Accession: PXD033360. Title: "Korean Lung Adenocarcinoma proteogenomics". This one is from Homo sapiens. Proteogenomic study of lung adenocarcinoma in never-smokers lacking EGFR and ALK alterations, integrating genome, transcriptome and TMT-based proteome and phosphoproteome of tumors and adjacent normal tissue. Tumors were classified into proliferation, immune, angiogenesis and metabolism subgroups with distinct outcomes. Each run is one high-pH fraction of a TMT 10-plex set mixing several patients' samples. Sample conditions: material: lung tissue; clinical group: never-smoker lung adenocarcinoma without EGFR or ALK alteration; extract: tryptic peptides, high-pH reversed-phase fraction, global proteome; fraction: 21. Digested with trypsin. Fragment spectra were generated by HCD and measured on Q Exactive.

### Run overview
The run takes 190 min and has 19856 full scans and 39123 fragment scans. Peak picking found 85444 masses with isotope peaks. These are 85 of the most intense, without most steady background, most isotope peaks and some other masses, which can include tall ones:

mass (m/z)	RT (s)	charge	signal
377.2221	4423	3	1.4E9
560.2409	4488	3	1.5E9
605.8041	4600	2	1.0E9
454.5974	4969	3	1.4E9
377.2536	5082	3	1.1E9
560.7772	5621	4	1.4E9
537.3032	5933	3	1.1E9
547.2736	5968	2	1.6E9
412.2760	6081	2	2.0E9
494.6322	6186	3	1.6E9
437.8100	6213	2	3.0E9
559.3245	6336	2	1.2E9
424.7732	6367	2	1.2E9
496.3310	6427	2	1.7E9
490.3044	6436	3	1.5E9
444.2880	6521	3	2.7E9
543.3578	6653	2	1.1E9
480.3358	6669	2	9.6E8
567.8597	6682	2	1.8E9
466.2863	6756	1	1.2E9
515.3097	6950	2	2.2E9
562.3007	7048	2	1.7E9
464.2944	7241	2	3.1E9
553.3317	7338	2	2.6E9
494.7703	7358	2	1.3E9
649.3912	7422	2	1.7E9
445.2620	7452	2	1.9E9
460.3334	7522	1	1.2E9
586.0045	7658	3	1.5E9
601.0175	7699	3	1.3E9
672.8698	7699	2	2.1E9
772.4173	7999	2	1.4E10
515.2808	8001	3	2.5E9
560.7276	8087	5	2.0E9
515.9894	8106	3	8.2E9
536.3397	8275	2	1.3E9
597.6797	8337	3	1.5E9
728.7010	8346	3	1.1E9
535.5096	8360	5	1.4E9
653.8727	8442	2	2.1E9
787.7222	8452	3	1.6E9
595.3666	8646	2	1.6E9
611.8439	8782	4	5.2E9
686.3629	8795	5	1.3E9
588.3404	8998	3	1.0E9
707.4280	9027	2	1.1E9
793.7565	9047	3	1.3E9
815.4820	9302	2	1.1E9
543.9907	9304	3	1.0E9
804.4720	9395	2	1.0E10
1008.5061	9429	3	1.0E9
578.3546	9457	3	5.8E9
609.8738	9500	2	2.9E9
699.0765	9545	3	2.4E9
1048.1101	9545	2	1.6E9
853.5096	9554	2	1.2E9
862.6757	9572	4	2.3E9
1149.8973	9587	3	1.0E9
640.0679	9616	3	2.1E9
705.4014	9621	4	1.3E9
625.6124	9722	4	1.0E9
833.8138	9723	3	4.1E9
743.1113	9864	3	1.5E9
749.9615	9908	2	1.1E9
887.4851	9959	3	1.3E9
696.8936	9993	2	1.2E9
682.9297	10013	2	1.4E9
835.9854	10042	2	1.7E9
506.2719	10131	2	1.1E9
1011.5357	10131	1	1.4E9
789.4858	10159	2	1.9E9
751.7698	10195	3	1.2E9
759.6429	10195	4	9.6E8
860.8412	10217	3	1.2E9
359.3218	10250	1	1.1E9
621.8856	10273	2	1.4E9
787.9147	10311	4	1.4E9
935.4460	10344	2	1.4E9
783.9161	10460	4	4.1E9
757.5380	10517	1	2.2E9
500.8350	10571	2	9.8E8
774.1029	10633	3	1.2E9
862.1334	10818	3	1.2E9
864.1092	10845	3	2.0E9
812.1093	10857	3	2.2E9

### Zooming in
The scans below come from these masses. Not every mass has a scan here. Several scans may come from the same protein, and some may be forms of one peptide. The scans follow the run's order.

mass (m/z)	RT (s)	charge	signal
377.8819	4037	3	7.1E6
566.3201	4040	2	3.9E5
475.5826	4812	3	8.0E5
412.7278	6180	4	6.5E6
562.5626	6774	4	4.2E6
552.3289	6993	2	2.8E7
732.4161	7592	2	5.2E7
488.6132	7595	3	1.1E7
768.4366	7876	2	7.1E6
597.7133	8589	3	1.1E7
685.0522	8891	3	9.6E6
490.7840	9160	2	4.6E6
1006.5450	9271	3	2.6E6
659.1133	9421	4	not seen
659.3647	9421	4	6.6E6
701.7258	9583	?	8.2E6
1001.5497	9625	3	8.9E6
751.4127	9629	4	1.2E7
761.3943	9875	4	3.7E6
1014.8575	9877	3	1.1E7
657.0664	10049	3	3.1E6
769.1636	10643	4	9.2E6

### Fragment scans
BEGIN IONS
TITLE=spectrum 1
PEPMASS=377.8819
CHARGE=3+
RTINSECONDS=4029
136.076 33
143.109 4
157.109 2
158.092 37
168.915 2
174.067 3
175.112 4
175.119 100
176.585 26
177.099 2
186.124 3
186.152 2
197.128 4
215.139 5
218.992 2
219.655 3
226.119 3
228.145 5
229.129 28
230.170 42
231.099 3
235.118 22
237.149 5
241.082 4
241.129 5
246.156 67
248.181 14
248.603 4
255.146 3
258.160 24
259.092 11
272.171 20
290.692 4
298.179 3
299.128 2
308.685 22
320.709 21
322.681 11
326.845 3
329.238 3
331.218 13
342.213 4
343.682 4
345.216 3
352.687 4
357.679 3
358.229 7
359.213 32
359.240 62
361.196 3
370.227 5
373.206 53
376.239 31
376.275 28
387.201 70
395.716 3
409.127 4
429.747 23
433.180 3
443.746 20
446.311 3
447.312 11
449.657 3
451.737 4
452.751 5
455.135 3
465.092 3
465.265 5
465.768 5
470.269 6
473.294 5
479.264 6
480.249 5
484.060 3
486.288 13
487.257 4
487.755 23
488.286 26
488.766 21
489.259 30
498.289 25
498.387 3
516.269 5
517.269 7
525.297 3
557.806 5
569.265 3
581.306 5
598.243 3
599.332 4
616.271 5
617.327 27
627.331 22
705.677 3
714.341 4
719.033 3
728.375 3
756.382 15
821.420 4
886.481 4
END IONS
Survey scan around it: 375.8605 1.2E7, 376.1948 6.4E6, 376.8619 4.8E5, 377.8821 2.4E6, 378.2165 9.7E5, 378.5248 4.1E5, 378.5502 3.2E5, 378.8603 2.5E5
Leading candidate: (+229.16)-EREEIAR (prob. 0.98)
Source protein: Nuclear receptor coactivator 5 (NCOA5, Q9HCD5) (or a close relative)
Fragment ions:
ion	m/z
y1	175.12
b4++	387.20
y2	246.16
y3	359.24
whole tag	230.17
y1-NH3	158.09
b1	359.21
y2-NH3	229.13
y5	617.33
y4	488.29
b2-NH3	498.29
b2++	258.16
b3-NH3	627.33
b5++	443.75
a1	331.22
b3++	322.68
internal EE	259.09
b6++	479.26
y4-H2O	470.27
y2-H2O	228.15
y3-NH3	342.21
b5	886.48
internal EE-H2O	241.08
internal EE-CO	231.10
y1-H2O	157.11

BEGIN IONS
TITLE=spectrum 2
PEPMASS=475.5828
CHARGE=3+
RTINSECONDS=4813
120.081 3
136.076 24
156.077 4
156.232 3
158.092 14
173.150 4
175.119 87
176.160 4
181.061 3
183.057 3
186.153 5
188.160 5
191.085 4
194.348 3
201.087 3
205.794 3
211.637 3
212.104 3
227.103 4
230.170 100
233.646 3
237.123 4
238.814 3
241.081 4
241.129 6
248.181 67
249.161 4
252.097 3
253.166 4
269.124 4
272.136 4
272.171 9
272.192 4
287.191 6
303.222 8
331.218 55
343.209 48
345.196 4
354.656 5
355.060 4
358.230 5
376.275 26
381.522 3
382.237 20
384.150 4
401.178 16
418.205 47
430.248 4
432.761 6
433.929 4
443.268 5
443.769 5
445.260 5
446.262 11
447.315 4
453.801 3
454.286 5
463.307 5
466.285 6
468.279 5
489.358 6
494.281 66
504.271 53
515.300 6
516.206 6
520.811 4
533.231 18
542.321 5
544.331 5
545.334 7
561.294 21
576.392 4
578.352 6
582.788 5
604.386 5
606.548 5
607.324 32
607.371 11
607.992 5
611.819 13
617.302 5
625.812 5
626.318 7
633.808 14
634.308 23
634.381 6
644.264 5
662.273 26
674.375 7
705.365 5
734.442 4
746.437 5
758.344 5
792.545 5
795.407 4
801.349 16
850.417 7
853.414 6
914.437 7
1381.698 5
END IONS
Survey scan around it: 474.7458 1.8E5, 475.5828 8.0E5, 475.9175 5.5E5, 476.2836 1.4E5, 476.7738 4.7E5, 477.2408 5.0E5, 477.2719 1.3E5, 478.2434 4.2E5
Leading candidate: (+229.16)-TYIRQ(+0.98)DNER (prob. 0.99)
Source protein: Major vault protein (MVP, Q14764)
Fragment ions:
ion	m/z
whole tag	230.17
y1	175.12
b2	494.28
b1	331.22
b6++	504.27
y3	418.21
y5	662.27
imm Y	136.08
b7++	561.29
b4++	382.24
y4	533.23
y3-NH3	401.18
y6-NH3	801.35
y1-NH3	158.09
b3	607.37
a1	303.22
y7-NH3	914.44
b8++ 13C	626.32
a2	466.29
y4-NH3	516.21
b8-NH3++	617.30
y5-H2O	644.26
b4-NH3	746.44
b8++	625.81

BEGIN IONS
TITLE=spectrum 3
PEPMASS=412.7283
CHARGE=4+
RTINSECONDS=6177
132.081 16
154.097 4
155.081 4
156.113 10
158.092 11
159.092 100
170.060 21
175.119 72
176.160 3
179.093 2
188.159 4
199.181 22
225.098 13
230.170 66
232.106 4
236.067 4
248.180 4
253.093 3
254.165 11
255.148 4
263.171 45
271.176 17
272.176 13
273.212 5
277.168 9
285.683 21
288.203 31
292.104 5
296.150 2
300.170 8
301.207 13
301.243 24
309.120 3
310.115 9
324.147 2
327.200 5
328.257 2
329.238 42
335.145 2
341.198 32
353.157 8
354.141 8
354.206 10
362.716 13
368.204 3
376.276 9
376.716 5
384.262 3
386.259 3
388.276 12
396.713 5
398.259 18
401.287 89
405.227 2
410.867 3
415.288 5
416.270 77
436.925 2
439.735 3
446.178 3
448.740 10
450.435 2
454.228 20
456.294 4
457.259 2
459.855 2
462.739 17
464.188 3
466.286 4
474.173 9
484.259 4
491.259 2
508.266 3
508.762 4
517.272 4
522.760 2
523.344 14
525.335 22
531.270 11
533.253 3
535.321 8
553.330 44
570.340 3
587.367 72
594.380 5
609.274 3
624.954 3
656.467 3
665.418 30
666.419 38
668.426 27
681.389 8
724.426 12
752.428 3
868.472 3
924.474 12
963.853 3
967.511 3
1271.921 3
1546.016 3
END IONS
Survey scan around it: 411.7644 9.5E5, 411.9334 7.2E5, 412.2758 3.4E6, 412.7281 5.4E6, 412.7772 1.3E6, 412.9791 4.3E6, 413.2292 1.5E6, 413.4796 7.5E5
Leading candidate: (+229.16)-VSHQAGDHWLIR (prob. 0.99)
Source protein: Major vault protein (MVP, Q14764)
Fragment ions:
ion	m/z
imm W	159.09
y3	401.29
b2	416.27
y1	175.12
y4	587.37
whole tag	230.17
b3	553.33
b1	329.24
b4++	341.20
y2	288.20
a1	301.24
a3	525.34
b7-NH3++	454.23
b2-H2O	398.26
b7++	462.74
y2-NH3	271.18
y5++	362.72
internal WL-CO	272.18
internal SH	225.10
b7	924.47
y5	724.43
a2	388.28
b8++	531.27
y1-NH3	158.09
y5-NH3++	354.21
y7++	448.74
b3++	277.17
internal GDH	310.12
b3-H2O	535.32
b4	681.39
internal WL	300.17
internal SHQ	353.16
b5++	376.72
b6-NH3++	396.71
y8++	484.26
y3-NH3	384.26
y7-H2O++	439.74
b5	752.43
b5-NH3++	368.20
y4-NH3	570.34
y8	967.51
internal DH	253.09
internal HW-CO	296.15
b6++	405.23
b8-NH3++	522.76
internal HW	324.15
internal SHQ-H2O	335.15

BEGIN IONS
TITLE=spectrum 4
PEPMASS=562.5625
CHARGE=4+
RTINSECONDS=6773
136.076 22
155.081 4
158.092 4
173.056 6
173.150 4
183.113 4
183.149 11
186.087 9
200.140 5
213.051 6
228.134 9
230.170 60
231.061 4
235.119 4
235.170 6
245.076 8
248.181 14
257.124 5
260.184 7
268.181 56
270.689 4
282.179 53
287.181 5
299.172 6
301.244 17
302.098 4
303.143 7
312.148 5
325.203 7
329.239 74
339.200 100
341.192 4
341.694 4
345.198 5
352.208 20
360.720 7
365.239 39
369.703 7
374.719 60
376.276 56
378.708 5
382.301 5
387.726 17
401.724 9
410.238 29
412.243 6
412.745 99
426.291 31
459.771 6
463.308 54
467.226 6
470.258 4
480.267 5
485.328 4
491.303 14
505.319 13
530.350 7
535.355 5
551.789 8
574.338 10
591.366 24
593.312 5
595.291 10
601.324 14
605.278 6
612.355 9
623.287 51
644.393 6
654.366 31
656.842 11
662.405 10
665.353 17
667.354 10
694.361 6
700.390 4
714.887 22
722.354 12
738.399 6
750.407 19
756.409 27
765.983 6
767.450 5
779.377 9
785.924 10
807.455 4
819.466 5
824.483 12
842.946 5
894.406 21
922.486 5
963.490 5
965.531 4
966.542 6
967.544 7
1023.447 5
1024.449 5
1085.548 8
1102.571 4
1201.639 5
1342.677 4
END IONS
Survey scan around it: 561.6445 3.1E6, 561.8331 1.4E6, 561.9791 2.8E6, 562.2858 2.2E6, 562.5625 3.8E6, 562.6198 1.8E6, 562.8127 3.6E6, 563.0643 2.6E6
Leading candidate: (+229.16)-VPHNAAVQVYDYREK(+229.16) (prob. 0.99)
Source protein: Major vault protein (MVP, Q14764)
Fragment ions:
ion	m/z
b4++	339.20
y4++	412.75
b1	329.24
whole tag	230.17
b5++	374.72
y1	376.28
b3++	282.18
b2	426.29
b6++	410.24
imm Y	136.08
y9++	714.89
y10++	750.41
y8++	665.35
a1	301.24
y7++	601.32
y2	505.32
y4	824.48
y8-NH3++	656.84
y11++	785.92
internal VQ	228.13
b6-NH3++	401.72
internal NA	186.09
y6++	551.79
y6-NH3	1085.55
b7++	459.77
internal AVQ	299.17
y3-NH3	644.39
internal NAA	257.12
y7	1201.64
y12++	842.95
b6	819.47
a3	535.36
internal VQ-CO	200.14
y5-NH3	922.49
y6	1102.57
internal NA-CO	158.09
internal PH	235.12
y4-NH3	807.46
y5++	470.26

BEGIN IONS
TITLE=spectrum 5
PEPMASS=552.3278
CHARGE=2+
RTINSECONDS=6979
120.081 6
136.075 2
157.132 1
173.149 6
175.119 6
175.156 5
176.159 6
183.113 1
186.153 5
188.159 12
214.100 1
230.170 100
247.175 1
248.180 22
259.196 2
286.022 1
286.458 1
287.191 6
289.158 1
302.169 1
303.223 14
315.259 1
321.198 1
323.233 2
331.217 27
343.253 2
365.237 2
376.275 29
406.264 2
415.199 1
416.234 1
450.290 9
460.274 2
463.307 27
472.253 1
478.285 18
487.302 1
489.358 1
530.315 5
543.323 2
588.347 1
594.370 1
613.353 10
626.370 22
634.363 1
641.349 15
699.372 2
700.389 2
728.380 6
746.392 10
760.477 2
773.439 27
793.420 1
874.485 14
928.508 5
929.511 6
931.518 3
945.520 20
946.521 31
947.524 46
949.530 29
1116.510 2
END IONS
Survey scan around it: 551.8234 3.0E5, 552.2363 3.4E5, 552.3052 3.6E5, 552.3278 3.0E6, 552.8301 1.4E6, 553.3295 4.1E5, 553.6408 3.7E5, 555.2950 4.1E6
Leading candidate: not identified

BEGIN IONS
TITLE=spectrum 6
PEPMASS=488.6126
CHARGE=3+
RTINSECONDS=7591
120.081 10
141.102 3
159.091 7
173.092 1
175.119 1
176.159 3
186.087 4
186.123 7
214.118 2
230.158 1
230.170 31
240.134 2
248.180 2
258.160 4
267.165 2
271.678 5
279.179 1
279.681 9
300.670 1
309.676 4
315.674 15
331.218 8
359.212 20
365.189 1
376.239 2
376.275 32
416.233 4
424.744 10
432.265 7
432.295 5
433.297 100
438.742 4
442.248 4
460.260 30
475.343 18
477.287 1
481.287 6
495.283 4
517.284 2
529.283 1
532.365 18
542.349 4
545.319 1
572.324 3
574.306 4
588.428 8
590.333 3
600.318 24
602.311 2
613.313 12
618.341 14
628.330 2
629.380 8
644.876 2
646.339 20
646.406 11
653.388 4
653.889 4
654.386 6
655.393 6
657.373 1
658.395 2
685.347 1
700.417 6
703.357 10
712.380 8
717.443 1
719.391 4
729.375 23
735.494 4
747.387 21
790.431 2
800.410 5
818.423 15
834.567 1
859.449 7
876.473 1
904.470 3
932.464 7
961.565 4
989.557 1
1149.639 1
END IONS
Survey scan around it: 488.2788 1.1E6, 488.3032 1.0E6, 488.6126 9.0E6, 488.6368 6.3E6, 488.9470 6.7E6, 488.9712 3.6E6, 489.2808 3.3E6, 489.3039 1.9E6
Leading candidate: (+229.16)-ETWTANVGK(+229.16) (prob. 0.99)
Source protein: Prothrombin (F2, P00734)
Fragment ions:
ion	m/z
y2	433.30
y1	376.28
whole tag	230.17
b2	460.26
b4-H2O	729.38
b4	747.39
b1	359.21
b3	646.34
y3	532.37
b5	818.42
a3	618.34
y4	646.41
y4-NH3	629.38
a1	331.22
b6	932.46
imm W	159.09
a2	432.27
internal NV-CO	186.12
y5-NH3	700.42
b5-H2O	800.41
a4	719.39
b2-H2O	442.25
internal AN	186.09
a6	904.47
internal NV	214.12
a5	790.43
b3-H2O	628.33
internal TA	173.09
y5	717.44
Likely co-fragmented peptide: (+229.16)-ERDVFLVK(+229.16), charge 3, m/z 488.64; its peaks: y2 475.34, y3 588.43, y4 735.49, y5 834.57, b5 876.47, b6 989.56

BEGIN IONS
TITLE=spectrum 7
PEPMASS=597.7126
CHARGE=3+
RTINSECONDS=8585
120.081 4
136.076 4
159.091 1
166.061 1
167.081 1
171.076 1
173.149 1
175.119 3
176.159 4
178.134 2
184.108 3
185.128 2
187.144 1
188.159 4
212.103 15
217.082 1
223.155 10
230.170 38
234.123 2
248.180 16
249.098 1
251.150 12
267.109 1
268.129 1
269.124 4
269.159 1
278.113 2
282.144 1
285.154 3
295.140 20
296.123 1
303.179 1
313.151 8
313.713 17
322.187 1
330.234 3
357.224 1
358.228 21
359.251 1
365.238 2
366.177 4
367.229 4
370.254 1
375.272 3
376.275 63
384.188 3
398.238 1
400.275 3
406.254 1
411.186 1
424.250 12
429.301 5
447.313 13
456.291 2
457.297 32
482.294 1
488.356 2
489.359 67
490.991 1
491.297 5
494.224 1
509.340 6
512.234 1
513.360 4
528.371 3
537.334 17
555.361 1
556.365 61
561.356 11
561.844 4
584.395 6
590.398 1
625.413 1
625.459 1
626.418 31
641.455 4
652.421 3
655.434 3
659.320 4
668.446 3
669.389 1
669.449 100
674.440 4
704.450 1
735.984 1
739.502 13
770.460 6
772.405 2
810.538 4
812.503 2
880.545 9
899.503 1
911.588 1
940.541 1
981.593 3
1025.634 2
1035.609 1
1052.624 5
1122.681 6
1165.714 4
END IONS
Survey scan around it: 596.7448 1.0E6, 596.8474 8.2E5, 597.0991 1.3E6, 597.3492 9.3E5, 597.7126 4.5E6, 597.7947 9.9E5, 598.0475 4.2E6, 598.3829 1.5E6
Leading candidate: (+229.16)-QVVLPNTALHLK(+229.16) (prob. 0.99)
Source protein: Major vault protein (MVP, Q14764)
Fragment ions:
ion	m/z
b4	669.45
y2	489.36
y1	376.28
b3	556.37
whole tag	230.17
b2	457.30
y3	626.42
b1	358.23
internal PNT-H2O	295.14
y3++	313.71
internal PN	212.10
y4	739.50
internal LH	251.15
internal LH-CO	223.16
b6	880.55
internal PNT	313.15
y8	1122.68
b8	1052.62
a2	429.30
y8++	561.84
b9	1165.71
y5	810.54
a4	641.46
internal PNTA	384.19
a1	330.23
b7	981.59
b4-NH3	652.42
a3	528.37
internal PN-CO	184.11
internal AL	185.13
y7	1025.63
b8-NH3	1035.61
y4++	370.25
y6	911.59
internal ALH	322.19
y1-NH3	359.25

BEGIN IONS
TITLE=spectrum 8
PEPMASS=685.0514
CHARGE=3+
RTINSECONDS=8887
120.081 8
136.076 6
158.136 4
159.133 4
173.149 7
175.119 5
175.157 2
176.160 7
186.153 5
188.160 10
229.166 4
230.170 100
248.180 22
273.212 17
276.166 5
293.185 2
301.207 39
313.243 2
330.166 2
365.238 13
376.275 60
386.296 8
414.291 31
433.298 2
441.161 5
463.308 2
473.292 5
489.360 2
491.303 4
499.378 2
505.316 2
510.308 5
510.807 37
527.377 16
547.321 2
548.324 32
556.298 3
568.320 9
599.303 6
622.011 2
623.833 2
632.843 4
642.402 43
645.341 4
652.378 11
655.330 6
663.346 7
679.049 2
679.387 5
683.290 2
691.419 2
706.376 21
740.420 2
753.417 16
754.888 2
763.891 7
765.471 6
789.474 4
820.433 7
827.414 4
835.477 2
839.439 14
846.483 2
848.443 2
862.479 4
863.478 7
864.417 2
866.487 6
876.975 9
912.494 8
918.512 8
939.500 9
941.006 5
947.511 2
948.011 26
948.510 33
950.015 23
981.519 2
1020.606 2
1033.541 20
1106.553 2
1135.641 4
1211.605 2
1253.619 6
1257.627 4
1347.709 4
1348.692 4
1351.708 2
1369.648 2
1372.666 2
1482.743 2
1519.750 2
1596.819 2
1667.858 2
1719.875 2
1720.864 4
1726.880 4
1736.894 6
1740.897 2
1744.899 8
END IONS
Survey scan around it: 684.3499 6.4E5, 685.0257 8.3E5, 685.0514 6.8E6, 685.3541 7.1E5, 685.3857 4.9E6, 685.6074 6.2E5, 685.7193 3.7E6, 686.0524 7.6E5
Leading candidate: (+229.16)-ALLDFEDK(+229.16)DGDK(+229.16) (prob. 0.99)
Source protein: Major vault protein (MVP, Q14764)
Fragment ions:
ion	m/z
whole tag	230.17
y1	376.28
b4	642.40
b1	301.21
y5++	510.81
y3	548.32
b2	414.29
y8++	706.38
b7	1033.54
a1	273.21
b3	527.38
b9++	753.42
b11++	839.44
y11++	876.98
y6++	568.32
imm F	120.08
b6	918.51
a2	386.30
y4	663.35
y10++	820.43
y9++	763.89
y2-H2O	473.29
parent-H2O+++ 13C	679.39
b5	789.47
y6	1135.64
y2	491.30
y4-H2O	645.34
y7++	632.84
parent-H2O+++	679.05
y9-H2O++	754.89
y5	1020.61
a3	499.38
y7-H2O++	623.83

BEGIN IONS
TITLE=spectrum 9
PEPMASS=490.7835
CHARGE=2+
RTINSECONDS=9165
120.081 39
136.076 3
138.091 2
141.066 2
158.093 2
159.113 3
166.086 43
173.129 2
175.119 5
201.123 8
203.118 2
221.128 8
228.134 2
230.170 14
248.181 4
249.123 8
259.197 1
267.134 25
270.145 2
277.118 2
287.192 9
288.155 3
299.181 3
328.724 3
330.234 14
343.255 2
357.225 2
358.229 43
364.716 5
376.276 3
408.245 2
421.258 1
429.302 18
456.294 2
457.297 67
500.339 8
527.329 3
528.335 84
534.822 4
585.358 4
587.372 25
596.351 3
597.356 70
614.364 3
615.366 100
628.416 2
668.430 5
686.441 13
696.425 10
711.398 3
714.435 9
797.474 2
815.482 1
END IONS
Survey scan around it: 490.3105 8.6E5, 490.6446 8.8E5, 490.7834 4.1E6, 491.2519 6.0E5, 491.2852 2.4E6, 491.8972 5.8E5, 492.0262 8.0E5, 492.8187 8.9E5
Leading candidate: (+229.16)-GAVASVTF (prob. 0.99)
Source protein: Major vault protein (MVP, Q14764)
Fragment ions:
ion	m/z
b5	615.37
b4	528.34
b5-H2O	597.36
b3	457.30
y1	166.09
b2	358.23
imm F	120.08
y2	267.13
a5	587.37
a3	429.30
a2	330.23
whole tag	230.17
a6	686.44
b6-H2O	696.43
b6	714.44
b1	287.19
internal VT	201.12
a4	500.34
y2-H2O	249.12
internal SVT	288.16
internal VT-CO	173.13
b7-H2O	797.47
internal SVT-H2O	270.15
a1	259.20
b7	815.48

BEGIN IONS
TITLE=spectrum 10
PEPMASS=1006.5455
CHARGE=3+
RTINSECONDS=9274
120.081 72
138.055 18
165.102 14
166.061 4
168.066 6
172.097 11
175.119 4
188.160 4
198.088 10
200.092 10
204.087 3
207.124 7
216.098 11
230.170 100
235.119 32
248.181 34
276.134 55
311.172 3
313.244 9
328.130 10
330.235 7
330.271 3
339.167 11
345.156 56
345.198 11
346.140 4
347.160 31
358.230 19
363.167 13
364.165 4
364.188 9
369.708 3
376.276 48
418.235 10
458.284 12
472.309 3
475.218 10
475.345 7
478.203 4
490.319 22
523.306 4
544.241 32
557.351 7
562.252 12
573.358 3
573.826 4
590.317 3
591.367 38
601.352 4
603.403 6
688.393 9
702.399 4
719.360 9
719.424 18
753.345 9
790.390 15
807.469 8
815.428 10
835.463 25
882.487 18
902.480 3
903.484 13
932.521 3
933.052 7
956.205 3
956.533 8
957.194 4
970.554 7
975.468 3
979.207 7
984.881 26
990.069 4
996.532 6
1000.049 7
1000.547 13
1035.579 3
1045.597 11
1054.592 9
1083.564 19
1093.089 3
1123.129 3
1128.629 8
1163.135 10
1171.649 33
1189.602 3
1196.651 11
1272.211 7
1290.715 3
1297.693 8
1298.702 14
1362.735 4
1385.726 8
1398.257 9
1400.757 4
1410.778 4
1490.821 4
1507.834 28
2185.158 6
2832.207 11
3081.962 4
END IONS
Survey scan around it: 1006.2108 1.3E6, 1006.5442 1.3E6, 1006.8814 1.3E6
Leading candidate: (+229.16)-QMTEAIGPSTIRDLAVAGPEM(+15.99)QVK(+229.16) isolated at M+1 (prob. 0.85); or anything else (prob. 0.15)
Source protein: Major vault protein (MVP, Q14764)
Fragment ions:
ion	m/z
whole tag	230.17
y1	376.28
parent-CH4SO+++	984.88
b1	358.23
b6	903.48
parent-NH3+++	1000.55
b13++	815.43
b4	719.36
y2	475.35
a1	330.24
y3	603.40
b3	590.32

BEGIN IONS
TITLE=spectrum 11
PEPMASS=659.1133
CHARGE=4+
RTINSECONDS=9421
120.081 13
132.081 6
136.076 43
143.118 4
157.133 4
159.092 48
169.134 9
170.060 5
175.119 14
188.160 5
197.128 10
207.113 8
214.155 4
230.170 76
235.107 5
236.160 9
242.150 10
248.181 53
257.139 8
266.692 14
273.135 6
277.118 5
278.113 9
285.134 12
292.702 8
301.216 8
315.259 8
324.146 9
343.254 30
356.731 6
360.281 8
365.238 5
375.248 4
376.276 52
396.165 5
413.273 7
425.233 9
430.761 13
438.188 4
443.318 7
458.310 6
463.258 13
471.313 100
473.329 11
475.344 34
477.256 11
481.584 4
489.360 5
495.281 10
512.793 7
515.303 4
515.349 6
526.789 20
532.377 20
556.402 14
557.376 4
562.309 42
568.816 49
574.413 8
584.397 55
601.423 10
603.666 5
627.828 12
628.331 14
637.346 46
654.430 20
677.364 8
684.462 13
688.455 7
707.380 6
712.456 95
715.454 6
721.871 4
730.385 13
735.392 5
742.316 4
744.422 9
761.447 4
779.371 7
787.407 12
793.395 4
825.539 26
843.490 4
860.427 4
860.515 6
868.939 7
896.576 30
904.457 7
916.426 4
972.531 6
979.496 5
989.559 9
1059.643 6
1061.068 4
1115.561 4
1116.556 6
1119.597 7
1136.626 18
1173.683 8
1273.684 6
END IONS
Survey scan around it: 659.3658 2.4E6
Leading candidate: (+229.16)-LQLQLAYNWHFEVNDRK(+229.16) isolated at M+1 (prob. 0.99)
Source protein: Major vault protein (MVP, Q14764)
Fragment ions:
ion	m/z
b2	471.31
b4	712.46
whole tag	230.17
b3	584.40
y1	376.28
y7++	568.82
imm W	159.09
y8++	637.35
imm Y	136.08
b6	896.58
b1	343.25
b5	825.54
y2	532.38
y7	1136.63
a3	556.40
y2++	266.69
y9++	730.39
a4	684.46
imm F	120.08
y5++	430.76
internal HF	285.13
y10++	787.41
y6++	495.28
internal QL	242.15
y6	989.56
y8+++	425.23
y4-NH3	744.42
internal WH	324.15
internal YN	278.11
internal AY-CO	207.11
b8	1173.68
internal HF-CO	257.14
a1	315.26
y7-NH3	1119.60
a2	443.32
y11++	868.94
y12++	904.46
y5	860.52
y8	1273.68
y2-NH3	515.35
b7	1059.64
y6-NH3	972.53
internal FE	277.12
internal AY	235.11
y5-NH3	843.49
internal NWH	438.19
y4	761.45
internal QL-CO	214.16
y11-NH3++	860.43
y9-NH3++	721.87

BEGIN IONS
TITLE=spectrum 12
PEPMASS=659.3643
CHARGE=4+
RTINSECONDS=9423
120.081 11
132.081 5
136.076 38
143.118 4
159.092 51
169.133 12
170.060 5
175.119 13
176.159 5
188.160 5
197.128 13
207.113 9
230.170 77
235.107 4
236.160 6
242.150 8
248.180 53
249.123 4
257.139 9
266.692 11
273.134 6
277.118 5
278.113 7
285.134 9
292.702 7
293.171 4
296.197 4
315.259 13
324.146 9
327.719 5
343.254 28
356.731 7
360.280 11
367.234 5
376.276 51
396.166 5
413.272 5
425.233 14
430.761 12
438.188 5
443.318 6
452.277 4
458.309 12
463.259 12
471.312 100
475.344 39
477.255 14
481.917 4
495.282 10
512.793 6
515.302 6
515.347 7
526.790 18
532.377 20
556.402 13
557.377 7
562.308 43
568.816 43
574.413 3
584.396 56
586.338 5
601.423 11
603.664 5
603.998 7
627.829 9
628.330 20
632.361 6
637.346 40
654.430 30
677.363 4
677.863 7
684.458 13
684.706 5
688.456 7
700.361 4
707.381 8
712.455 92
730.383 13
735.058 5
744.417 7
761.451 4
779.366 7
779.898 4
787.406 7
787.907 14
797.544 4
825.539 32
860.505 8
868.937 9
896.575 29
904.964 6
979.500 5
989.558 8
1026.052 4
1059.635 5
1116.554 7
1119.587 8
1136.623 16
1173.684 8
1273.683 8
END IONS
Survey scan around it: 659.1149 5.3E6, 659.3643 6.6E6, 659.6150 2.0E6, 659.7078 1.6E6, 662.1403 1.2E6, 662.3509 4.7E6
Leading candidate: (+229.16)-LQLQLAYNWHFEVNDRK(+229.16) isolated at M+2 (prob. 0.99)
Source protein: Major vault protein (MVP, Q14764)
Fragment ions:
ion	m/z
b2	471.31
b4	712.46
whole tag	230.17
b3	584.40
imm W	159.09
y1	376.28
y7++	568.82
y8++	637.35
imm Y	136.08
b5	825.54
b6	896.58
b1	343.25
y2	532.38
y7	1136.62
y10++ 13C	787.91
y8+++	425.23
y9++	730.38
a4	684.46
a3	556.40
a1	315.26
y5++	430.76
y2++	266.69
imm F	120.08
y6++	495.28
internal WH	324.15
internal AY-CO	207.11
internal HF	285.13
y11++	868.94
internal HF-CO	257.14
b8	1173.68
y8	1273.68
y6	989.56
internal QL	242.15
y10++	787.41
y2-NH3	515.35
y4-NH3	744.42
internal YN	278.11
a2	443.32
internal NWH	438.19
b7	1059.64
internal FE	277.12
internal AY	235.11
a5	797.54
y4	761.45
internal FE-CO	249.12

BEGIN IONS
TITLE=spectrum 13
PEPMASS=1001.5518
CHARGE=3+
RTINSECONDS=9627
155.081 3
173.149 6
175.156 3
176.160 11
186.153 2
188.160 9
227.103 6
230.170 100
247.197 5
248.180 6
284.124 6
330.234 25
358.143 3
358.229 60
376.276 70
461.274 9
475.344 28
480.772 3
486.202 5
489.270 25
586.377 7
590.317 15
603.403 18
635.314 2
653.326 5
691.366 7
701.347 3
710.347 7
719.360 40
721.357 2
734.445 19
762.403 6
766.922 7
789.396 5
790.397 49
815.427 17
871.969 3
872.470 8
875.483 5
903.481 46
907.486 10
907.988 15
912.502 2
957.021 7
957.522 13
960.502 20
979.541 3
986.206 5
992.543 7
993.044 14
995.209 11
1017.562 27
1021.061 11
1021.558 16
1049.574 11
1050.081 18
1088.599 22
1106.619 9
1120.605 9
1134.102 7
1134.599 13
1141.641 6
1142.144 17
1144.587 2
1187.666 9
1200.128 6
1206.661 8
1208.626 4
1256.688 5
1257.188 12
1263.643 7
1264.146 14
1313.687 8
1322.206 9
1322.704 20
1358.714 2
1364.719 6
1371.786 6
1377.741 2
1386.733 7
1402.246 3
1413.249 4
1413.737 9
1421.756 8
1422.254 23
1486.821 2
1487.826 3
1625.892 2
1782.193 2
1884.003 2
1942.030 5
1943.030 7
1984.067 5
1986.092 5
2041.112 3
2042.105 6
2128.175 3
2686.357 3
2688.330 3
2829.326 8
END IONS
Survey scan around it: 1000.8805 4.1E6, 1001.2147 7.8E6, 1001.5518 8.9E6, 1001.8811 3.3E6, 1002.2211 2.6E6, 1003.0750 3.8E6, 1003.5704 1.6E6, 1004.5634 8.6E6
Leading candidate: (+229.16)-QMTEAIGPSTIRDLAVAGPEMQVK(+229.16) isolated at M+2 (prob. 0.99)
Source protein: Major vault protein (MVP, Q14764)
Fragment ions:
ion	m/z
whole tag	230.17
y1	376.28
b1	358.23
b5	790.40
b6	903.48
b4	719.36
y2	475.34
y7	1017.56
a1	330.23
b2	489.27
y8	1088.60
b7	960.50
y23++ 13C	1322.70
y4	734.45
y18++ 13C	1050.08
y3	603.40
y20++ 13C	1142.14
b13++	815.43
b3	590.32
b15++ 13C	907.99
b22++ 13C	1264.15
b17++ 13C	993.04
b20++ 13C	1134.60
b16++ 13C	957.52
y22++ 13C	1257.19
parent-NH3+++	995.21
y18++	1049.57
b15++	907.49
y23++	1322.21
y9	1187.67
a2	461.27
y23-NH3++	1313.69
b14++ 13C	872.47
a4	691.37
b22++	1263.64
b20++	1134.10
y3-NH3	586.38
b17++	992.54
b16++	957.02
y20++	1141.64
internal PE	227.10
internal GPE	284.12
y11	1371.79
a5	762.40
b18 13C	2042.11
y22++	1256.69
internal PEMQ	486.20
a6	875.48
b17	1984.07
y12 13C	1487.83
b14++	871.97
internal PEM	358.14
b18	2041.11
b4-H2O	701.35
y6++	480.77
internal GP	155.08
b11	1358.71
y12	1486.82
y13-NH3	1625.89
b9	1144.59

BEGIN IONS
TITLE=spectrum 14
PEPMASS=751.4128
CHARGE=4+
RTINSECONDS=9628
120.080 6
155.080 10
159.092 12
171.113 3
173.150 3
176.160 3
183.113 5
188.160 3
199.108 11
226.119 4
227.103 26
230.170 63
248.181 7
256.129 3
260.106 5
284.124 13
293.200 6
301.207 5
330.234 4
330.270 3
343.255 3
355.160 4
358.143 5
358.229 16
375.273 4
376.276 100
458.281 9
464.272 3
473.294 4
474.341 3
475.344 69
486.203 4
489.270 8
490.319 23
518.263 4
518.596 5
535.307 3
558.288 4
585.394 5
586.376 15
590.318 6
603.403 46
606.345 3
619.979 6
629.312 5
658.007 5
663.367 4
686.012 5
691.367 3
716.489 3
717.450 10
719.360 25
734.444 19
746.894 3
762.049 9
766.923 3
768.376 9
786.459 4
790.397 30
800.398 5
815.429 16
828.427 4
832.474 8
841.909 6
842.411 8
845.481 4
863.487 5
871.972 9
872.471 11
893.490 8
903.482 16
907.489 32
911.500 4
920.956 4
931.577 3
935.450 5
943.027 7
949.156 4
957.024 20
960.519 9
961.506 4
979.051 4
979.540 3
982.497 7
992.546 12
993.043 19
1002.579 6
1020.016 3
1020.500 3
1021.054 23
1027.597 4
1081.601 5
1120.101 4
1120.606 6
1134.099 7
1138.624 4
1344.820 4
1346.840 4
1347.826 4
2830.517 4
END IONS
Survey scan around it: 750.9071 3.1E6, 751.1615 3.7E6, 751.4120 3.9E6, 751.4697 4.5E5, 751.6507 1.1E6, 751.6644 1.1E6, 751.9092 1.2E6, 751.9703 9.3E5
Leading candidate: (+229.16)-QMTEAIGPSTIRDLAVAGPEMQVK(+229.16) isolated at M+2 (prob. 0.99)
Source protein: Major vault protein (MVP, Q14764)
Fragment ions:
ion	m/z
y1	376.28
y2	475.34
whole tag	230.17
y3	603.40
b15++	907.49
b5	790.40
internal PE	227.10
b4	719.36
b18++	1021.05
b16++	957.02
b17++ 13C	993.04
y4	734.44
b6	903.48
b1	358.23
b13++	815.43
y3-NH3	586.38
internal GPE	284.12
b17++	992.55
b14++ 13C	872.47
internal PE-CO	199.11
internal GP	155.08
b14++	871.97
b2	489.27
b20++	1134.10
b3	590.32
y5	863.49
y3-H2O	585.39
internal MQ	260.11
internal PEM	358.14
a1	330.23
y5-H2O	845.48
internal PEMQ	486.20
internal AGPE	355.16
internal AGP	226.12
a4	691.37
internal IG	171.11

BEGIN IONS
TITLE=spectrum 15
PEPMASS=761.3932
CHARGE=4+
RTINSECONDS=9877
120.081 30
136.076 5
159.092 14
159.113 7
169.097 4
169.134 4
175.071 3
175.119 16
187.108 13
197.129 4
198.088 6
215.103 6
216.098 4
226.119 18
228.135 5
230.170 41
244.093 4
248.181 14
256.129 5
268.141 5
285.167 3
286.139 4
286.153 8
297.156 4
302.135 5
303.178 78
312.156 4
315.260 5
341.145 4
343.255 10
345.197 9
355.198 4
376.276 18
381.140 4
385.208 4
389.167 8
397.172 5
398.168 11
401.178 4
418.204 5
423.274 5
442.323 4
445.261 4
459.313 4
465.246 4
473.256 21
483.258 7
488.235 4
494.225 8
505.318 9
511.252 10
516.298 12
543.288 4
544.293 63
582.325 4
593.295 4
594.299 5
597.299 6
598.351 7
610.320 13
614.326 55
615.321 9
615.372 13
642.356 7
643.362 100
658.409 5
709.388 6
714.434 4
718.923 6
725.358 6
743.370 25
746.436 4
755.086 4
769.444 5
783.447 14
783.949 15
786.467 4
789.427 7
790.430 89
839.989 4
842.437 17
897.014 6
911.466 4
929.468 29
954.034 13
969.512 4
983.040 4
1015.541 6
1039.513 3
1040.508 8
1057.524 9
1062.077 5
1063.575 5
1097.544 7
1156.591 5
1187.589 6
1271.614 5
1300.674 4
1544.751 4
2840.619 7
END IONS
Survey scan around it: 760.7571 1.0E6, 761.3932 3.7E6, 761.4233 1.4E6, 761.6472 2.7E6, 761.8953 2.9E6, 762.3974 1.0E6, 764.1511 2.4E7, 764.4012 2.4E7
Leading candidate: (+229.16)-DQAVFPQN(+0.98)GLVVSSVDVQSVEPVDQR (prob. 0.95)
Source protein: Major vault protein (MVP, Q14764)
Fragment ions:
ion	m/z
b4	643.36
b5	790.43
y2	303.18
b3	544.29
y5	614.33
whole tag	230.17
imm F	120.08
y8	929.47
y6	743.37
b2	473.26
internal PQ	226.12
y7	842.44
y1	175.12
internal PQN(+0.98)GLV	610.32
internal VS	187.11
a3	516.30
internal PQN(+0.98)G	398.17
internal PQN(+0.98)GL	511.25
b1	345.20
y9	1057.52
y9-NH3	1040.51
internal SSVD	389.17
y2-NH3	286.15
internal VS-CO	159.11
internal VD	215.10
y6-H2O	725.36
internal QS-H2O	198.09
b9	1187.59
b7	1015.54
y5-NH3	597.30
y3	418.20
y11	1271.61
internal SVD	302.14
y10	1156.59
internal VQ	228.14
internal PVD	312.16
y8-H2O	911.47
internal N(+0.98)GLV	385.21
internal PQN(+0.98)	341.15
a2	445.26
internal PV-CO	169.13
b10	1300.67
y3-NH3	401.18
internal PV	197.13
y14	1544.75
internal QN(+0.98)	244.09
internal QS	216.10
internal N(+0.98)GL	286.14
internal VS-H2O	169.10
internal SS	175.07
y2-H2O	285.17
y9-H2O	1039.51

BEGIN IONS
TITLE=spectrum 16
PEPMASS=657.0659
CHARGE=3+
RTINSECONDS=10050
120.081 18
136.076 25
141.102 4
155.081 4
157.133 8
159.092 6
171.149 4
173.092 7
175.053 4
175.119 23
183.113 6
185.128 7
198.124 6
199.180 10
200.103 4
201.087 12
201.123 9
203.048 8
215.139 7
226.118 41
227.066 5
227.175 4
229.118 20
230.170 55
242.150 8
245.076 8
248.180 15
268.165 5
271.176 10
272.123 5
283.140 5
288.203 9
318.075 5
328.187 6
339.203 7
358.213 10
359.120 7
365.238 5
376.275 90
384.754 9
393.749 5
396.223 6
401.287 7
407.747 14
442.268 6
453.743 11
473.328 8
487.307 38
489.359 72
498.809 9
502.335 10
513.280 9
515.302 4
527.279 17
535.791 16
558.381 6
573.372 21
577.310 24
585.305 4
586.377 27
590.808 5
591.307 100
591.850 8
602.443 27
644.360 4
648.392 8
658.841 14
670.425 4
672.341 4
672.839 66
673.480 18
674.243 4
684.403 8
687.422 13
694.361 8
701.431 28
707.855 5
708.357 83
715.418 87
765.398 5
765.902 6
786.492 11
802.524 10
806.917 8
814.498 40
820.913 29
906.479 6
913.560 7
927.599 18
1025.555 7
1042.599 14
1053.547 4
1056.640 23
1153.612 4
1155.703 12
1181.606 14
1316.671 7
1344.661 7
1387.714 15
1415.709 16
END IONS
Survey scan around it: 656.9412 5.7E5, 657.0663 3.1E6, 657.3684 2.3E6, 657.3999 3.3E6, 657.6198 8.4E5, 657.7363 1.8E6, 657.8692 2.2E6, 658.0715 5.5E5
Leading candidate: K(+229.16)EVEVVEIIQATIIR (prob. 0.99)
Source protein: Major vault protein (MVP, Q14764)
Fragment ions:
ion	m/z
b4	715.42
whole tag	230.17
b2	487.31
y6	701.43
b3	586.38
y9	1056.64
y1	175.12
y5	573.37
y8	927.60
b7	1042.60
b5++	407.75
a4	687.42
y4	502.34
b4++	358.21
y2-NH3	271.18
y2	288.20
y6-NH3	684.40
y3	401.29
b6	913.56
a3	558.38
internal VEV	328.19

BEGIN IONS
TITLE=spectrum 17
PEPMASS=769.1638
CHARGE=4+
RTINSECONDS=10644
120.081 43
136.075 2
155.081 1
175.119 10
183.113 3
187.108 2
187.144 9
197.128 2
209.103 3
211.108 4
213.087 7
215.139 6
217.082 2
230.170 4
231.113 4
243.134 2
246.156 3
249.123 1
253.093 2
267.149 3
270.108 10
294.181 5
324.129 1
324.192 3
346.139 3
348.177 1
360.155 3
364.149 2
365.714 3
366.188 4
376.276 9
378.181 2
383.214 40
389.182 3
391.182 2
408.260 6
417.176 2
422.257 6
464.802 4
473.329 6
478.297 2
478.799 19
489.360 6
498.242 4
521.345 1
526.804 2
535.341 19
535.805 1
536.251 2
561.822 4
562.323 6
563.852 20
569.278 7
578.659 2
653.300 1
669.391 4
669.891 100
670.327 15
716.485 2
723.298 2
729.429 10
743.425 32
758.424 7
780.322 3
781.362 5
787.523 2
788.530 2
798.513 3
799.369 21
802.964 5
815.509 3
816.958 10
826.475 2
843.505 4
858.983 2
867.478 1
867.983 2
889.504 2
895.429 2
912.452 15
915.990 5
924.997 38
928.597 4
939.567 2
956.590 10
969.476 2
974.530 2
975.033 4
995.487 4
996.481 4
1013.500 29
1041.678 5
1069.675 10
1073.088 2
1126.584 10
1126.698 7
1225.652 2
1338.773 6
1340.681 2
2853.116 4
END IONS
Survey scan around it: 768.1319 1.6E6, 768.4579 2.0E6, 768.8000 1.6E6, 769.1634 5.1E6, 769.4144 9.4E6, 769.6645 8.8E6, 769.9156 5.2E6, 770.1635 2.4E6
Leading candidate: (+229.16)-RALC(+57.02)LLLGPDFFTDVITIETADHAR (prob. 0.99)
Source protein: Major vault protein (MVP, Q14764)
Fragment ions:
ion	m/z
b10++	669.89
imm F	120.08
y3	383.21
b14++	925.00
b11++	743.43
y9	1013.50
y7	799.37
b8++	563.85
b6++	478.80
b7++	535.34
y8	912.45
y6	670.33
y1	175.12
b6	956.59
y10	1126.58
b7	1069.68
b12++	816.96
internal GPD	270.11
internal IT-CO	187.14
internal PD	213.09
b8	1126.70
y5	569.28
b5++	422.26
internal IT	215.14
b10	1338.77
b14-H2O++	915.99
a7	1041.68
y7-H2O	781.36
b5	843.51
a6	928.60
y9-NH3	996.48
internal FT-H2O	231.11
b15++ 13C	975.03
whole tag	230.17
y9-H2O	995.49
y4	498.24
y3-NH3	366.19
a5	815.51
b4++	365.71
y2	246.16
internal HA	209.10
internal PDF	360.16
internal FTD-H2O	346.14
b15++	974.53
internal TD	217.08
b6-NH3	939.57
y11	1225.65
y12	1340.68
b5-NH3	826.48
b13++ 13C	867.98
internal IT-H2O	197.13
y7-H2O++	391.18
internal GPDF	417.18
internal PDFFTD	723.30
b17-NH3++	1073.09
internal IE	243.13
y8-NH3	895.43
internal DH	253.09
internal FTD	364.15
b13++	867.48
internal ADH	324.13
internal FT	249.12
y6-NH3	653.30
internal GP	155.08

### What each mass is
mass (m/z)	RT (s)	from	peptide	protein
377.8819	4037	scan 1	(+229.16)-EREEIAR	NCOA5 (or a close relative)
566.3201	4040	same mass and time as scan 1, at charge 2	(+229.16)-EREEIAR	NCOA5 (or a close relative)
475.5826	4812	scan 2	(+229.16)-TYIRQ(+0.98)DNER	MVP
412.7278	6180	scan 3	(+229.16)-VSHQAGDHWLIR	MVP
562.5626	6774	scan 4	(+229.16)-VPHNAAVQVYDYREK(+229.16)	MVP
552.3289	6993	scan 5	unassigned	-
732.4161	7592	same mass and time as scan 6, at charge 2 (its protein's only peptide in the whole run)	(+229.16)-ETWTANVGK(+229.16)	F2 (rests on one peptide)
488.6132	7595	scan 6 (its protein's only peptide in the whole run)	(+229.16)-ETWTANVGK(+229.16)	F2 (rests on one peptide)
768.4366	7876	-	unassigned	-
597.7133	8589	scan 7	(+229.16)-QVVLPNTALHLK(+229.16)	MVP
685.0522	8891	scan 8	(+229.16)-ALLDFEDK(+229.16)DGDK(+229.16)	MVP
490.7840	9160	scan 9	(+229.16)-GAVASVTF	MVP
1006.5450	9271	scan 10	(+229.16)-QMTEAIGPSTIRDLAVAGPEM(+15.99)QVK(+229.16) isolated at M+1	MVP
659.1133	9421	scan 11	(+229.16)-LQLQLAYNWHFEVNDRK(+229.16) isolated at M+1	MVP
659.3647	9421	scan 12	(+229.16)-LQLQLAYNWHFEVNDRK(+229.16) isolated at M+2	MVP
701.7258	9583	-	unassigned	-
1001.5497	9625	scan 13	(+229.16)-QMTEAIGPSTIRDLAVAGPEMQVK(+229.16) isolated at M+2	MVP
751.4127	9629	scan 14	(+229.16)-QMTEAIGPSTIRDLAVAGPEMQVK(+229.16) isolated at M+2	MVP
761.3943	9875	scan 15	(+229.16)-DQAVFPQN(+0.98)GLVVSSVDVQSVEPVDQR	MVP
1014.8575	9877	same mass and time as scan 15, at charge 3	(+229.16)-DQAVFPQN(+0.98)GLVVSSVDVQSVEPVDQR	MVP
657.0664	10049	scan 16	K(+229.16)EVEVVEIIQATIIR	MVP
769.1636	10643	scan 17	(+229.16)-RALC(+57.02)LLLGPDFFTDVITIETADHAR	MVP

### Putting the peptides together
- Scans 2, 3, 4, 7, 8, 9, 10, 11, 12, 13, 14, 15, 16 and 17: 11 peptides of Major vault protein (MVP, Q14764). These scans cover residues 34-42, 113-136, 155-169, 349-360, 462-476, 512-553, 581-588, 624-649 and 797-820 of its 893 residues.